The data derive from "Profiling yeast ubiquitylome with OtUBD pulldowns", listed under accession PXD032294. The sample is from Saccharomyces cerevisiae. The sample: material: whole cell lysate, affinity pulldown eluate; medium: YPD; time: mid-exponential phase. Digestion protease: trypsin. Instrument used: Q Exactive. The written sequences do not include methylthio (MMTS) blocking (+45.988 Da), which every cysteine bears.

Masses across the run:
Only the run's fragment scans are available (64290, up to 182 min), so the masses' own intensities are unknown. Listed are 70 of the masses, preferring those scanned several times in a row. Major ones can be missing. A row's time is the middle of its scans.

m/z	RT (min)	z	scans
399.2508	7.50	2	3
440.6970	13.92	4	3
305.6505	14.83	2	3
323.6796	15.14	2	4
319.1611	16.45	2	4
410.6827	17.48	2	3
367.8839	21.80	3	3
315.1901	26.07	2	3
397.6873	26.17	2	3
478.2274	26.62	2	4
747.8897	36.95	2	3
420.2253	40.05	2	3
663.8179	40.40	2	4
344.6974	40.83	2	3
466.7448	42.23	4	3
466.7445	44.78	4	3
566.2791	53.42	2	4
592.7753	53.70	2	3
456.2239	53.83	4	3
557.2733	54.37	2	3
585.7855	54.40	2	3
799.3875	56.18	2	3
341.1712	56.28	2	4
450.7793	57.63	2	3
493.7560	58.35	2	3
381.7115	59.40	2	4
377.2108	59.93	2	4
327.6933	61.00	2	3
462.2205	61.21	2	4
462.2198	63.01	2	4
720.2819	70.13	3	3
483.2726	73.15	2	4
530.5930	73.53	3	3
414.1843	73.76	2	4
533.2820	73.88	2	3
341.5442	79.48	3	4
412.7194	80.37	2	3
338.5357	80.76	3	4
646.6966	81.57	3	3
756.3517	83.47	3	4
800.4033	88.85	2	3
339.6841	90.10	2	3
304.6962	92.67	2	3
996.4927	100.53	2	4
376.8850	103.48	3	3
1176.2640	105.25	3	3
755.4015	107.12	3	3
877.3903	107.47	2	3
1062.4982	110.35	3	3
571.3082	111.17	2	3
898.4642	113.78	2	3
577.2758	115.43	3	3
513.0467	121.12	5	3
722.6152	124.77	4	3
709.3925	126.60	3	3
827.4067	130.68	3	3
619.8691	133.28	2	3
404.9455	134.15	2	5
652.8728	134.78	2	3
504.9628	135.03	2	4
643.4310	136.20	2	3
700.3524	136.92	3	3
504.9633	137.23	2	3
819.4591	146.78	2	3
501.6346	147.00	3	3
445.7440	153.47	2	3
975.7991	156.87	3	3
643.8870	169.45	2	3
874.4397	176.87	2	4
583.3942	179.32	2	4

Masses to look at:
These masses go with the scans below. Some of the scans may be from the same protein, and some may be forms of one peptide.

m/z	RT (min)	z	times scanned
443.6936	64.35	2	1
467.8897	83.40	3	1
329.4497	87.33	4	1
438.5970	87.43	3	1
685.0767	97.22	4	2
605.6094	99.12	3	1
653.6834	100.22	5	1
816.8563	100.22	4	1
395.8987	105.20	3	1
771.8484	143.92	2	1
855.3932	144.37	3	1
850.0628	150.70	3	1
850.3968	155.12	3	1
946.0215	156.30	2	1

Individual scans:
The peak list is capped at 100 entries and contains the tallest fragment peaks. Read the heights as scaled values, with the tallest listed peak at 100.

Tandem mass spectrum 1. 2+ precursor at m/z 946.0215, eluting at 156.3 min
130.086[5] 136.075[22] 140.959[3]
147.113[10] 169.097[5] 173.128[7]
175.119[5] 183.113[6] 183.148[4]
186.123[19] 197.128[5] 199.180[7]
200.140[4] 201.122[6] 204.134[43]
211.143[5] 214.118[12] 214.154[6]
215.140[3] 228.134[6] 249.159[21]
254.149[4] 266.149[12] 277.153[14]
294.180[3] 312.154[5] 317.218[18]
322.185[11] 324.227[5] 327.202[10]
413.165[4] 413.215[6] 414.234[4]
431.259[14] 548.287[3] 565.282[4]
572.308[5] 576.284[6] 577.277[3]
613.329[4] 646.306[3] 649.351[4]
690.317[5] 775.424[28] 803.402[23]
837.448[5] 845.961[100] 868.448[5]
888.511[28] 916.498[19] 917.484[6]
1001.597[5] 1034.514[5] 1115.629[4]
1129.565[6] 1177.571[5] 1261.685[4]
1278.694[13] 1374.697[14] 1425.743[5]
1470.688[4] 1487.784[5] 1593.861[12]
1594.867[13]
Call: VTPPAFYNIIGSSINIGK
P(correct): 0.99
From: Alpha-1,2-mannosyltransferase MNN5 (MNN5, P46982)
Interpreted peaks:
m/z 130.086: y_1-NH3
m/z 136.075: Y immonium
m/z 147.113: y_1
m/z 169.097: int(PA)
m/z 173.128: a_2
m/z 183.113: b_2-H2O
m/z 186.123: y_2-H2O
m/z 200.140: int(NI-CO)
m/z 201.122: b_2
m/z 204.134: y_2
m/z 228.134: int(NI)
m/z 266.149: int(PPA)
m/z 317.218: y_3
m/z 413.215: int(PPAF)
m/z 414.234: y_4-NH3
m/z 431.259: y_4
m/z 613.329: b_6
m/z 690.317: int(PPAFYN)
m/z 775.424: y_8
m/z 837.448: y_16-NH3(2+)
m/z 845.961: y_16(2+)
m/z 888.511: y_9
m/z 1001.597: y_10
m/z 1115.629: y_11
m/z 1261.685: y_12-NH3
m/z 1278.694: y_12
m/z 1593.861: y_15
m/z 1594.867: y_15 isotope

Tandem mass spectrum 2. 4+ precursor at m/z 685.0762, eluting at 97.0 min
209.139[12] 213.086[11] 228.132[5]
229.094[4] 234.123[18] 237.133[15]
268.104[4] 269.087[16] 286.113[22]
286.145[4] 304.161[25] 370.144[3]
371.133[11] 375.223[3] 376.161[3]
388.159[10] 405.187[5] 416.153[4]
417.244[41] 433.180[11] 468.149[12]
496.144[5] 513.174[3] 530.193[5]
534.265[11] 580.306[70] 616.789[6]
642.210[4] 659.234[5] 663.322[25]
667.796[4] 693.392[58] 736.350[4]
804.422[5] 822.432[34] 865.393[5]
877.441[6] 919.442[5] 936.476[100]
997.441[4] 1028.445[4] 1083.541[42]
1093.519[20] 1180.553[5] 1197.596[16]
Call: HVPLHDLDGTM[Oxidation]PDLSSESGQMVIDK
P(correct): 0.90
From: Alpha-1,2-mannosyltransferase MNN5 (MNN5, P46982)
Interpreted peaks:
m/z 209.139: a_2
m/z 237.133: b_2
m/z 375.223: y_3
m/z 534.265: b_10-H2O(2+)
m/z 616.789: b_11(2+)
m/z 877.441: y_8
m/z 1093.519: y_10
m/z 1180.553: y_11

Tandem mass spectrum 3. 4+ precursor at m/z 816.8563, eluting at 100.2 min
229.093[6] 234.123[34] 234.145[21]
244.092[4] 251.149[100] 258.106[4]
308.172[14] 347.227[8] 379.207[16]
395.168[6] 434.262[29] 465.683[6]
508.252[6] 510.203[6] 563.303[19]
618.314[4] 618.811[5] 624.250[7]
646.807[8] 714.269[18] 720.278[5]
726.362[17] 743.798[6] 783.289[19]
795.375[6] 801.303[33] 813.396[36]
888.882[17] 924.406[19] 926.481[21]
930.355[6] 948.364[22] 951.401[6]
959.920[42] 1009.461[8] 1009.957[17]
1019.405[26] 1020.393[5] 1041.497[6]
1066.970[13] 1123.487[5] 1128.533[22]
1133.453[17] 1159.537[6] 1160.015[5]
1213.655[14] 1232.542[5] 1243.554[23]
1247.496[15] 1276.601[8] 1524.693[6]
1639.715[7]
Call: LHGAEGCSFANNVAAHDSGHDSDLSYESLSK
P(correct): 0.99
From: Alpha-1,2-mannosyltransferase MNN5 (MNN5, P46982)
Interpreted peaks:
m/z 229.093: int(NN)
m/z 234.145: y_2
m/z 251.149: b_2
m/z 258.106: int(GAE)
m/z 308.172: b_3
m/z 347.227: y_3
m/z 379.207: b_4
m/z 395.168: int(HGAE)
m/z 434.262: y_4
m/z 465.683: b_9-H2O(2+)
m/z 508.252: b_5
m/z 510.203: b_10(2+)
m/z 563.303: y_5
m/z 624.250: b_12(2+)
m/z 714.269: b_7
m/z 726.362: y_6
m/z 783.289: b_8-H2O
m/z 795.375: y_7-H2O
m/z 801.303: b_8
m/z 813.396: y_7
m/z 888.882: y_16(2+)
m/z 924.406: y_17(2+)
m/z 926.481: y_8
m/z 930.355: b_9-H2O
m/z 948.364: b_9
m/z 951.401: y_18-NH3(2+)
m/z 959.920: y_18(2+)
m/z 1009.461: y_19(2+)
m/z 1009.957: y_19(2+) isotope
m/z 1019.405: b_10
m/z 1041.497: y_9
m/z 1123.487: y_21(2+)
m/z 1128.533: y_10
m/z 1133.453: b_11
m/z 1232.542: y_23(2+)
m/z 1243.554: y_11
m/z 1247.496: b_12
m/z 1524.693: y_14
m/z 1639.715: y_15

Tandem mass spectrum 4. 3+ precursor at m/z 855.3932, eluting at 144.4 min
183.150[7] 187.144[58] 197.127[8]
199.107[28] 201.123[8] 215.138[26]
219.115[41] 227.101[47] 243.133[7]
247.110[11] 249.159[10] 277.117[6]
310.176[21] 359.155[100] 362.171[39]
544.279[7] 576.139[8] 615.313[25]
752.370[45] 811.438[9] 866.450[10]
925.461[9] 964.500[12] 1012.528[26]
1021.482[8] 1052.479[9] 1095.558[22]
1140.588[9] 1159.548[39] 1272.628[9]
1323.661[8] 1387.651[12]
Call: TLM[Oxidation]VNDDGSDLDIM[Oxidation]FIHASFYK
P(correct): 0.99
From: Alpha-1,2-mannosyltransferase MNN5 (MNN5, P46982)
Interpreted peaks:
m/z 187.144: a_2
m/z 197.127: b_2-H2O
m/z 215.138: b_2
m/z 219.115: int(M[Oxidation]V-CO)
m/z 247.110: int(M[Oxidation]V)
m/z 310.176: y_2
m/z 362.171: b_3
m/z 544.279: y_4
m/z 615.313: y_5
m/z 752.370: y_6
m/z 1012.528: y_8
m/z 1052.479: y_18(2+)
m/z 1095.558: y_9-CH4SO
m/z 1159.548: y_9
m/z 1272.628: y_10
m/z 1323.661: y_11-CH4SO
m/z 1387.651: y_11

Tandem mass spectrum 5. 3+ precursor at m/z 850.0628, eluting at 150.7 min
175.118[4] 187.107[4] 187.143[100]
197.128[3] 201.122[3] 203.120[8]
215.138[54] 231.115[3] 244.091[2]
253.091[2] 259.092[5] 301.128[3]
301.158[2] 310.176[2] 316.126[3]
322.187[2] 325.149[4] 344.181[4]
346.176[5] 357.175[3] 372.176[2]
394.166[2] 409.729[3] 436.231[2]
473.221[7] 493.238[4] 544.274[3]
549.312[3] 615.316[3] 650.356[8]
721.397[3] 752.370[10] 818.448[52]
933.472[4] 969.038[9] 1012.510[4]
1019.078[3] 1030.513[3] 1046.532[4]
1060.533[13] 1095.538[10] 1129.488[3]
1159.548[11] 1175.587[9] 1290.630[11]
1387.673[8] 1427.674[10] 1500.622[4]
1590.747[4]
Relative to scan 4, this peptide measures about 15.99 Da lighter. Shared peaks include scan 4's b_2, y_2, y_4, y_5, y_6, y_8, y_9 and y_11. Moved by the same mass: that scan's b_3 to 346.176.
Call: TLMVNDDGSDLDIM[Oxidation]FIHASFYK
P(correct): 0.90
From: Alpha-1,2-mannosyltransferase MNN5 (MNN5, P46982)
Interpreted peaks:
m/z 187.143: a_2
m/z 197.128: b_2-H2O
m/z 203.120: int(MV-CO)
m/z 215.138: b_2
m/z 231.115: int(MV)
m/z 310.176: y_2
m/z 322.187: int(IHA)
m/z 346.176: b_3
m/z 544.274: y_4
m/z 615.316: y_5
m/z 752.370: y_6
m/z 1012.510: y_8
m/z 1159.548: y_9
m/z 1387.673: y_11

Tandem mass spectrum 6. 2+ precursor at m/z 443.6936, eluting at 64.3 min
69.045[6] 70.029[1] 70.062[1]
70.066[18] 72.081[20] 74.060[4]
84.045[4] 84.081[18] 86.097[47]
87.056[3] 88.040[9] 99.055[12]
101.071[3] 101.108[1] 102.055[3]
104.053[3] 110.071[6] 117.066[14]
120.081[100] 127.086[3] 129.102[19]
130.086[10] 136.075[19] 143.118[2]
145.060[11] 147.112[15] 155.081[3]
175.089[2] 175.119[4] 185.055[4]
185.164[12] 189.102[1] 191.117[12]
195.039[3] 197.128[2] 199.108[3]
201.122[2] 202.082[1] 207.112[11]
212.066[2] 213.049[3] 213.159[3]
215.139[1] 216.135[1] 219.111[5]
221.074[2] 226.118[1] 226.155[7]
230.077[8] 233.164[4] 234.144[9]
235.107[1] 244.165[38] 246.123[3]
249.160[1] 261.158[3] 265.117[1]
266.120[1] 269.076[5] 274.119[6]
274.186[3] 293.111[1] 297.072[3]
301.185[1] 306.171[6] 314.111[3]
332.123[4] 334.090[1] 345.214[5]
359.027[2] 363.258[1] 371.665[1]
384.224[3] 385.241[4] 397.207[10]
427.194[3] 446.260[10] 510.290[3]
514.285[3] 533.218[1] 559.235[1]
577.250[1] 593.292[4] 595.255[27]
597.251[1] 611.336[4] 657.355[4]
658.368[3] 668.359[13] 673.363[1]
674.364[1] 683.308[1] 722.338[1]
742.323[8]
Call: GSFCTTPK
P(correct): 0.99
From: Alpha-1,2-mannosyltransferase MNN5 (MNN5, P46982)
Interpreted peaks:
m/z 70.066: P immonium
m/z 74.060: T immonium
m/z 84.081: K-NH3 immonium
m/z 101.108: K immonium
m/z 117.066: a_2
m/z 120.081: F immonium
m/z 129.102: y_1-H2O
m/z 130.086: y_1-NH3
m/z 145.060: b_2
m/z 147.112: y_1
m/z 199.108: int(TP)
m/z 207.112: int(SF-CO)
m/z 226.155: y_2-H2O
m/z 235.107: int(SF)
m/z 244.165: y_2
m/z 269.076: int(FC-CO)
m/z 274.119: b_3-H2O
m/z 297.072: int(FC)
m/z 345.214: y_3
m/z 371.665: y_6(2+)
m/z 446.260: y_4
m/z 577.250: y_5-H2O
m/z 595.255: y_5
m/z 742.323: y_6

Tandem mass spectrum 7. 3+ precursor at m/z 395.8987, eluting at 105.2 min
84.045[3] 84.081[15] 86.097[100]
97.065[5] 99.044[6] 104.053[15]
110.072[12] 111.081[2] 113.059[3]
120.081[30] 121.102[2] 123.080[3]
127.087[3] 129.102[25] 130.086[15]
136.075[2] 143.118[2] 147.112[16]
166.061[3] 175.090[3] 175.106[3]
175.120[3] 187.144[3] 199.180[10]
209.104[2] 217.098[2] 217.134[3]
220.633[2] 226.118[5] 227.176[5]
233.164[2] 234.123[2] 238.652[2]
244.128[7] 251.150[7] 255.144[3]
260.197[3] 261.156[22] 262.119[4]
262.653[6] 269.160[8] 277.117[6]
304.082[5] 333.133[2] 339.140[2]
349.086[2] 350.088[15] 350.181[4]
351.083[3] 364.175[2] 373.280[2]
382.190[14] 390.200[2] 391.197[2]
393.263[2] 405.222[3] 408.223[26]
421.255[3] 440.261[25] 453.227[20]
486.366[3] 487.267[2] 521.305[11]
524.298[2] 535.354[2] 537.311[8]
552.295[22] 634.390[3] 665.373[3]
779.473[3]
Call: MIHAVLIFNK
P(correct): 0.99
From: AP-3 complex subunit sigma (APS3, P47064)
Interpreted peaks:
m/z 84.081: K-NH3 immonium
m/z 86.097: L/I immonium
m/z 104.053: M immonium
m/z 110.072: H immonium
m/z 120.081: F immonium
m/z 129.102: y_1-H2O
m/z 130.086: y_1-NH3
m/z 147.112: y_1
m/z 199.180: int(LI-CO)
m/z 209.104: int(HA)
m/z 217.134: a_2
m/z 227.176: int(LI)
m/z 234.123: int(FN-CO)
m/z 244.128: y_2-NH3
m/z 251.150: int(IH)
m/z 261.156: y_2
m/z 262.119: int(FN)
m/z 364.175: b_3-H2O
m/z 382.190: b_3
m/z 391.197: y_3-NH3
m/z 408.223: y_3
m/z 421.255: int(IHAV)
m/z 453.227: b_4
m/z 521.305: y_4
m/z 524.298: a_5
m/z 552.295: b_5
m/z 634.390: y_5
m/z 665.373: b_6

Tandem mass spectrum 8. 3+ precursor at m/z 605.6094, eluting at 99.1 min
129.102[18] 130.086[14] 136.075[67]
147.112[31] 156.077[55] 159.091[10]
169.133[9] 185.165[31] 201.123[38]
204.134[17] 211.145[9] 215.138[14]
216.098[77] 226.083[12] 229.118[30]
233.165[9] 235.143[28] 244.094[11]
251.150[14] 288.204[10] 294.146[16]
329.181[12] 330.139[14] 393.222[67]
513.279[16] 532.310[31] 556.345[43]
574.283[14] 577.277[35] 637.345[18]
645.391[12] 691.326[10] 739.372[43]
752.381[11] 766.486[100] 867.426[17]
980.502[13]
Call: HLAAPFENDENPWM[Oxidation]K
P(correct): 0.99
From: Protein ASG7 (ASG7, P46993)
Interpreted peaks:
m/z 129.102: y_1-H2O
m/z 130.086: y_1-NH3
m/z 147.112: y_1
m/z 159.091: W immonium
m/z 251.150: b_2
m/z 294.146: y_2
m/z 393.222: b_4
m/z 513.279: y_4-CH4SO
m/z 577.277: y_4
m/z 637.345: b_6
m/z 691.326: y_5

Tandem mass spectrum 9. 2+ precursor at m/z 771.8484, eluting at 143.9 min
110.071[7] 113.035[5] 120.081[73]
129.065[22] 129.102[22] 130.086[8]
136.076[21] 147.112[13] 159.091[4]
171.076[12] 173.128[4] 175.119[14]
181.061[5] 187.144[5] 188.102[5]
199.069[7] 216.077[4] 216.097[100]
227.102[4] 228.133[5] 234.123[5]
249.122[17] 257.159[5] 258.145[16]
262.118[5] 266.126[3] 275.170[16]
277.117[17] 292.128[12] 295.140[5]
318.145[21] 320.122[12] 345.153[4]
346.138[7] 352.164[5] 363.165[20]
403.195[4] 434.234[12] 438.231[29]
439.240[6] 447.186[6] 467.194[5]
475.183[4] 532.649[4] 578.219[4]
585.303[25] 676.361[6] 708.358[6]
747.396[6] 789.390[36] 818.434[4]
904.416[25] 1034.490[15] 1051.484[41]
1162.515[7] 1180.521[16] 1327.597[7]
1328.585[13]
Call: TNFEFDGFFYQK
P(correct): 0.99
From: Alpha-1,2-mannosyltransferase MNN5 (MNN5, P46982)
Interpreted peaks:
m/z 120.081: F immonium
m/z 129.102: y_1-H2O
m/z 130.086: y_1-NH3
m/z 136.076: Y immonium
m/z 147.112: y_1
m/z 188.102: a_2
m/z 199.069: b_2-NH3
m/z 216.097: b_2
m/z 234.123: int(NF-CO)
m/z 249.122: int(FE-CO)
m/z 257.159: y_2-H2O
m/z 258.145: y_2-NH3
m/z 262.118: int(NF)
m/z 275.170: y_2
m/z 277.117: int(FE)
m/z 292.128: int(YQ)
m/z 320.122: int(FDG)
m/z 345.153: b_3-H2O
m/z 346.138: b_3-NH3
m/z 352.164: int(GFF)
m/z 363.165: b_3
m/z 438.231: y_3
m/z 467.194: int(FDGF)
m/z 475.183: b_4-NH3
m/z 585.303: y_4
m/z 789.390: y_6
m/z 904.416: y_7
m/z 1051.484: y_8
m/z 1162.515: y_9-H2O
m/z 1180.521: y_9
m/z 1327.597: y_10

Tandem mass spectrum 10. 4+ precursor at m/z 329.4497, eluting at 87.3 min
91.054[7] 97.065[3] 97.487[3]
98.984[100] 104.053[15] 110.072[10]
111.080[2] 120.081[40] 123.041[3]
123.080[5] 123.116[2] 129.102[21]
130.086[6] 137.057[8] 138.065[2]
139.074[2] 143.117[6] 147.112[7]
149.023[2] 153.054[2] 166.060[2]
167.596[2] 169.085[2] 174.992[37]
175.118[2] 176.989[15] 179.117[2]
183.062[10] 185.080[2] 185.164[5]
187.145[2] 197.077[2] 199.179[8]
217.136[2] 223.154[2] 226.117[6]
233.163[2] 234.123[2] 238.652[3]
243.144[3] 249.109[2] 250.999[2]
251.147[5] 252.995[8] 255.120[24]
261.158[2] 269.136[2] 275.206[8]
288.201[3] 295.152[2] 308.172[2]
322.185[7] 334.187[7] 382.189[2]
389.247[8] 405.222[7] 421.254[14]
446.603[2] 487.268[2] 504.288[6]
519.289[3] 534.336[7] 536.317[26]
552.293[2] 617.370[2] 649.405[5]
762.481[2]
Call: MIHAVLIFNKK selected as M+1
P(correct): 0.99
From: AP-3 complex subunit sigma (APS3, P47064)
Interpreted peaks:
m/z 104.053: M immonium
m/z 110.072: H immonium
m/z 120.081: F immonium
m/z 129.102: y_1-H2O
m/z 130.086: y_1-NH3
m/z 147.112: y_1
m/z 217.136: y_5(3+)
m/z 275.206: y_2
m/z 308.172: int(HAV)
m/z 322.185: int(IHA)
m/z 382.189: b_3
m/z 389.247: y_3
m/z 421.254: int(IHAV)
m/z 519.289: y_4-NH3
m/z 536.317: y_4
m/z 552.293: b_5
m/z 649.405: y_5
m/z 762.481: y_6

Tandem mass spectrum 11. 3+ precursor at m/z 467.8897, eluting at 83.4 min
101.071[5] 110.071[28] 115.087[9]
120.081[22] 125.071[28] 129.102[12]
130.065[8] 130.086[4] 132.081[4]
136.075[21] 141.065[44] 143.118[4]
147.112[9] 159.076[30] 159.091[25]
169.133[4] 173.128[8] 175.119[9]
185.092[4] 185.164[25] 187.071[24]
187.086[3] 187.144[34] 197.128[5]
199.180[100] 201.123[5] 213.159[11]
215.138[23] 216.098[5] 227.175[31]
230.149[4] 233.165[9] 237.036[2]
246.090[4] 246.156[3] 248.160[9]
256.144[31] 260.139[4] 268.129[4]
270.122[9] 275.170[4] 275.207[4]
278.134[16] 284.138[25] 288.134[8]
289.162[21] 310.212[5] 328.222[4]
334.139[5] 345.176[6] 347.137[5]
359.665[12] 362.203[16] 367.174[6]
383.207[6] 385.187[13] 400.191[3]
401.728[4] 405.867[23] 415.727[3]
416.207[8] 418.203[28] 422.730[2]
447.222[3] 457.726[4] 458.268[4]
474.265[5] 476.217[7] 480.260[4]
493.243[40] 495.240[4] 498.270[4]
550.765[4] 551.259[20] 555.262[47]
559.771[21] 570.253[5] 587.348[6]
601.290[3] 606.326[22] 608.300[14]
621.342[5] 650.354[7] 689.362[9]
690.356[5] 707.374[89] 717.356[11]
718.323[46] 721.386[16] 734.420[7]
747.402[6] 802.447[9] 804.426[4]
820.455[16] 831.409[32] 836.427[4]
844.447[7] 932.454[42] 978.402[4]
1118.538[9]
Call: ADPWTLYHENR
P(correct): 0.99
From: Alpha-1,2-mannosyltransferase MNN5 (MNN5, P46982)
Interpreted peaks:
m/z 110.071: H immonium
m/z 136.075: Y immonium
m/z 159.076: a_2
m/z 159.091: W immonium
m/z 175.119: y_1
m/z 187.071: b_2
m/z 278.134: y_4(2+)
m/z 289.162: y_2
m/z 359.665: y_5(2+)
m/z 367.174: int(PWT-H2O)
m/z 385.187: int(PWT)
m/z 400.191: y_3-H2O
m/z 405.867: y_9(3+)
m/z 416.207: y_6(2+)
m/z 418.203: y_3
m/z 457.726: y_7-H2O(2+)
m/z 498.270: int(PWTL)
m/z 550.765: y_8-H2O(2+)
m/z 551.259: y_8-NH3(2+)
m/z 555.262: y_4
m/z 559.771: y_8(2+)
m/z 608.300: y_9(2+)
m/z 718.323: y_5
m/z 831.409: y_6
m/z 932.454: y_7
m/z 1118.538: y_8

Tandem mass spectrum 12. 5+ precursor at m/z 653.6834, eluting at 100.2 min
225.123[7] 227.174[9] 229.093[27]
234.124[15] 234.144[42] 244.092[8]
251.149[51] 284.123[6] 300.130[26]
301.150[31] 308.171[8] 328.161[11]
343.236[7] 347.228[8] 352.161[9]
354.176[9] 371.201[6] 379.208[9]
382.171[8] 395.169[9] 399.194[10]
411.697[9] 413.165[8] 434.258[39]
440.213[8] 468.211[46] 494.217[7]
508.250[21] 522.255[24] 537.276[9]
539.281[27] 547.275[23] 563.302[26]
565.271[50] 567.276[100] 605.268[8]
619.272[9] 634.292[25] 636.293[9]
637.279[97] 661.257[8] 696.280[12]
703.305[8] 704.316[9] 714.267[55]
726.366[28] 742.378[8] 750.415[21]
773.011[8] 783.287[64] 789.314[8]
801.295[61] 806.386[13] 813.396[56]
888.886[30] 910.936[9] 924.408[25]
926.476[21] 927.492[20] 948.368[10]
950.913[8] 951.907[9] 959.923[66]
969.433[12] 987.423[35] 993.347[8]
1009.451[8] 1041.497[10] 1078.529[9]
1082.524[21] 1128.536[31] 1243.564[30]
Same neutral mass as scan 3, at another charge and at about the same time. The peaks in common include scan 3's y_8, y_9, y_10, y_11, y_16(2+), y_17(2+), y_18(2+) and y_19(2+).
Call: LHGAEGCSFANNVAAHDSGHDSDLSYESLSK
P(correct): 0.99
From: Alpha-1,2-mannosyltransferase MNN5 (MNN5, P46982)
Interpreted peaks:
m/z 229.093: int(NN)
m/z 234.144: y_2
m/z 251.149: b_2
m/z 300.130: int(ANN)
m/z 308.171: b_3
m/z 328.161: int(NNV)
m/z 347.228: y_3
m/z 379.208: b_4
m/z 395.169: int(HGAE)
m/z 399.194: int(ANNV)
m/z 434.258: y_4
m/z 508.250: b_5
m/z 537.276: a_6
m/z 563.302: y_5
m/z 565.271: b_6
m/z 714.267: b_7
m/z 726.366: y_6
m/z 773.011: y_22(3+)
m/z 783.287: b_8-H2O
m/z 801.295: b_8
m/z 813.396: y_7
m/z 888.886: y_16(2+)
m/z 924.408: y_17(2+)
m/z 926.476: y_8
m/z 948.368: b_9
m/z 950.913: y_18-H2O(2+)
m/z 959.923: y_18(2+)
m/z 1009.451: y_19(2+)
m/z 1041.497: y_9
m/z 1128.536: y_10
m/z 1243.564: y_11

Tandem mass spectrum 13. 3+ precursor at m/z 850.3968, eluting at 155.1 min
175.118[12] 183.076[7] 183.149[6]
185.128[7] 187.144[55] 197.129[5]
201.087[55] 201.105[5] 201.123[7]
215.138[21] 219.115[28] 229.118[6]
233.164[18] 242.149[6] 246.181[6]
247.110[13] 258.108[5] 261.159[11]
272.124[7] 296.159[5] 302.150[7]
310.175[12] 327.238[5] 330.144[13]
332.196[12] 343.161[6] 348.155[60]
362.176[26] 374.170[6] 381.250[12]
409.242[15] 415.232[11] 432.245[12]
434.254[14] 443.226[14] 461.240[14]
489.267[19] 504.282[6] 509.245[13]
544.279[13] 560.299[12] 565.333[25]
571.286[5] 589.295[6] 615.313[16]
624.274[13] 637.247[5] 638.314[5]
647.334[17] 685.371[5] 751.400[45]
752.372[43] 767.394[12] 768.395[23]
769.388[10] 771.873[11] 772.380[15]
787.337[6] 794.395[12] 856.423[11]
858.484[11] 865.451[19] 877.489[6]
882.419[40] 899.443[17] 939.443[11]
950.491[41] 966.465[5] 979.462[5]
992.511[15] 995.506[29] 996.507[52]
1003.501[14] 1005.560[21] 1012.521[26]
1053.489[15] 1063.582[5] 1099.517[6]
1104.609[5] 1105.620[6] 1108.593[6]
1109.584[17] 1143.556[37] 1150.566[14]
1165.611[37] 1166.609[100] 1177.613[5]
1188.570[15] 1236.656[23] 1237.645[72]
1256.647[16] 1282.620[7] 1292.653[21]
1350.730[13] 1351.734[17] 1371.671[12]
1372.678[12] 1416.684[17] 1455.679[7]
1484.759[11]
Call: TLM[Oxidation]VNDDGSDLDIMFIHASFYK selected as M+1
P(correct): 0.98
From: Alpha-1,2-mannosyltransferase MNN5 (MNN5, P46982)
Interpreted peaks:
m/z 187.144: a_2
m/z 197.129: b_2-H2O
m/z 215.138: b_2
m/z 310.175: y_2
m/z 362.176: b_3
m/z 443.226: b_4-H2O
m/z 461.240: b_4
m/z 544.279: y_4
m/z 615.313: y_5
m/z 752.372: y_6
m/z 787.337: b_7-H2O
m/z 865.451: y_7
m/z 995.506: y_8-NH3
m/z 996.507: y_8-NH3 isotope
m/z 1012.521: y_8
m/z 1143.556: y_9
m/z 1256.647: y_10
m/z 1371.671: y_11
m/z 1372.678: y_11 isotope
m/z 1484.759: y_12

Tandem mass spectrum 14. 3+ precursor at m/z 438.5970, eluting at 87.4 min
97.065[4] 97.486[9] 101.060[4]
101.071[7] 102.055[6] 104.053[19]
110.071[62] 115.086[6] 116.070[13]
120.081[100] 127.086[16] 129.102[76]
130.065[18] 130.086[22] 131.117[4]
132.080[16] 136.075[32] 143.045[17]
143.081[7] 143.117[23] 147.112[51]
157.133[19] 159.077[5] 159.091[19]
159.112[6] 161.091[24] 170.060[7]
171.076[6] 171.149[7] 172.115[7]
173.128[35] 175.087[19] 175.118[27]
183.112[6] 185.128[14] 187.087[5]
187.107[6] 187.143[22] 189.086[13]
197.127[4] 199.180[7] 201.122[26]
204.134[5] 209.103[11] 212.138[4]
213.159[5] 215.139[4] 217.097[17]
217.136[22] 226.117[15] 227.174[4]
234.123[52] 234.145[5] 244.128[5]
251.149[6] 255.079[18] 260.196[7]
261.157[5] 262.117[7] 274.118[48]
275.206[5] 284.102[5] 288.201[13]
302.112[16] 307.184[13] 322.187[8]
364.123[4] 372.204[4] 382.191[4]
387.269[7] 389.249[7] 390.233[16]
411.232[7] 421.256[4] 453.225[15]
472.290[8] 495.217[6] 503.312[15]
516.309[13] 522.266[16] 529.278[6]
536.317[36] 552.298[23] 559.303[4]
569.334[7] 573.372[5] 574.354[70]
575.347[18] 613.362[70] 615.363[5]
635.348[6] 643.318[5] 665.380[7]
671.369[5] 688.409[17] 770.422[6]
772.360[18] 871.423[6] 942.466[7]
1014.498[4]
Compared with scan 7, this peptide measures about 128.09 Da heavier. Shared peaks include that scan's b_3, b_4, b_5, b_6 and y_1. Moved by the same mass: scan 7's y_2 to 389.249 (y_3 here), y_3 to 536.317 (y_4 here).
Call: MIHAVLIFNKK
P(correct): 0.99
From: AP-3 complex subunit sigma (APS3, P47064)
Interpreted peaks:
m/z 104.053: M immonium
m/z 110.071: H immonium
m/z 120.081: F immonium
m/z 129.102: y_1-H2O
m/z 130.086: y_1-NH3
m/z 147.112: y_1
m/z 217.136: a_2
m/z 275.206: y_2
m/z 322.187: int(IHA)
m/z 382.191: b_3
m/z 389.249: y_3
m/z 421.256: int(IHAV)
m/z 453.225: b_4
m/z 536.317: y_4
m/z 552.298: b_5
m/z 665.380: b_6

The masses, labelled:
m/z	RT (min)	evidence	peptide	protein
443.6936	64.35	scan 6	GSFCTTPK	MNN5
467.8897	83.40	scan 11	ADPWTLYHENR	MNN5
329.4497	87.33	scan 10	MIHAVLIFNKK selected as M+1	APS3
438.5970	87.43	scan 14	MIHAVLIFNKK	APS3
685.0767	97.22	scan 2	HVPLHDLDGTM[Oxidation]PDLSSESGQMVIDK	MNN5
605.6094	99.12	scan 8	HLAAPFENDENPWM[Oxidation]K	ASG7
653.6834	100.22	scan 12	LHGAEGCSFANNVAAHDSGHDSDLSYESLSK	MNN5
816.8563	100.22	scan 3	LHGAEGCSFANNVAAHDSGHDSDLSYESLSK	MNN5
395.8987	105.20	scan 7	MIHAVLIFNK	APS3
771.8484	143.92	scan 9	TNFEFDGFFYQK	MNN5
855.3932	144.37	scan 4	TLM[Oxidation]VNDDGSDLDIM[Oxidation]FIHASFYK	MNN5
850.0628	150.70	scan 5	TLMVNDDGSDLDIM[Oxidation]FIHASFYK	MNN5
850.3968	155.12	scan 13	TLM[Oxidation]VNDDGSDLDIMFIHASFYK selected as M+1	MNN5
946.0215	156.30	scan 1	VTPPAFYNIIGSSINIGK	MNN5

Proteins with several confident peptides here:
- Scans 1, 2, 3, 4, 5, 6, 9, 11, 12 and 13: 7 peptides of Alpha-1,2-mannosyltransferase MNN5 (MNN5, P46982). These scans cover residues 78-108, 278-295, 332-356, 410-421, 471-503 and 535-542 of its 586 residues.
- Scans 7, 10 and 14: 2 peptides of AP-3 complex subunit sigma (APS3, P47064). These scans cover residues 1-11 of its 194 residues.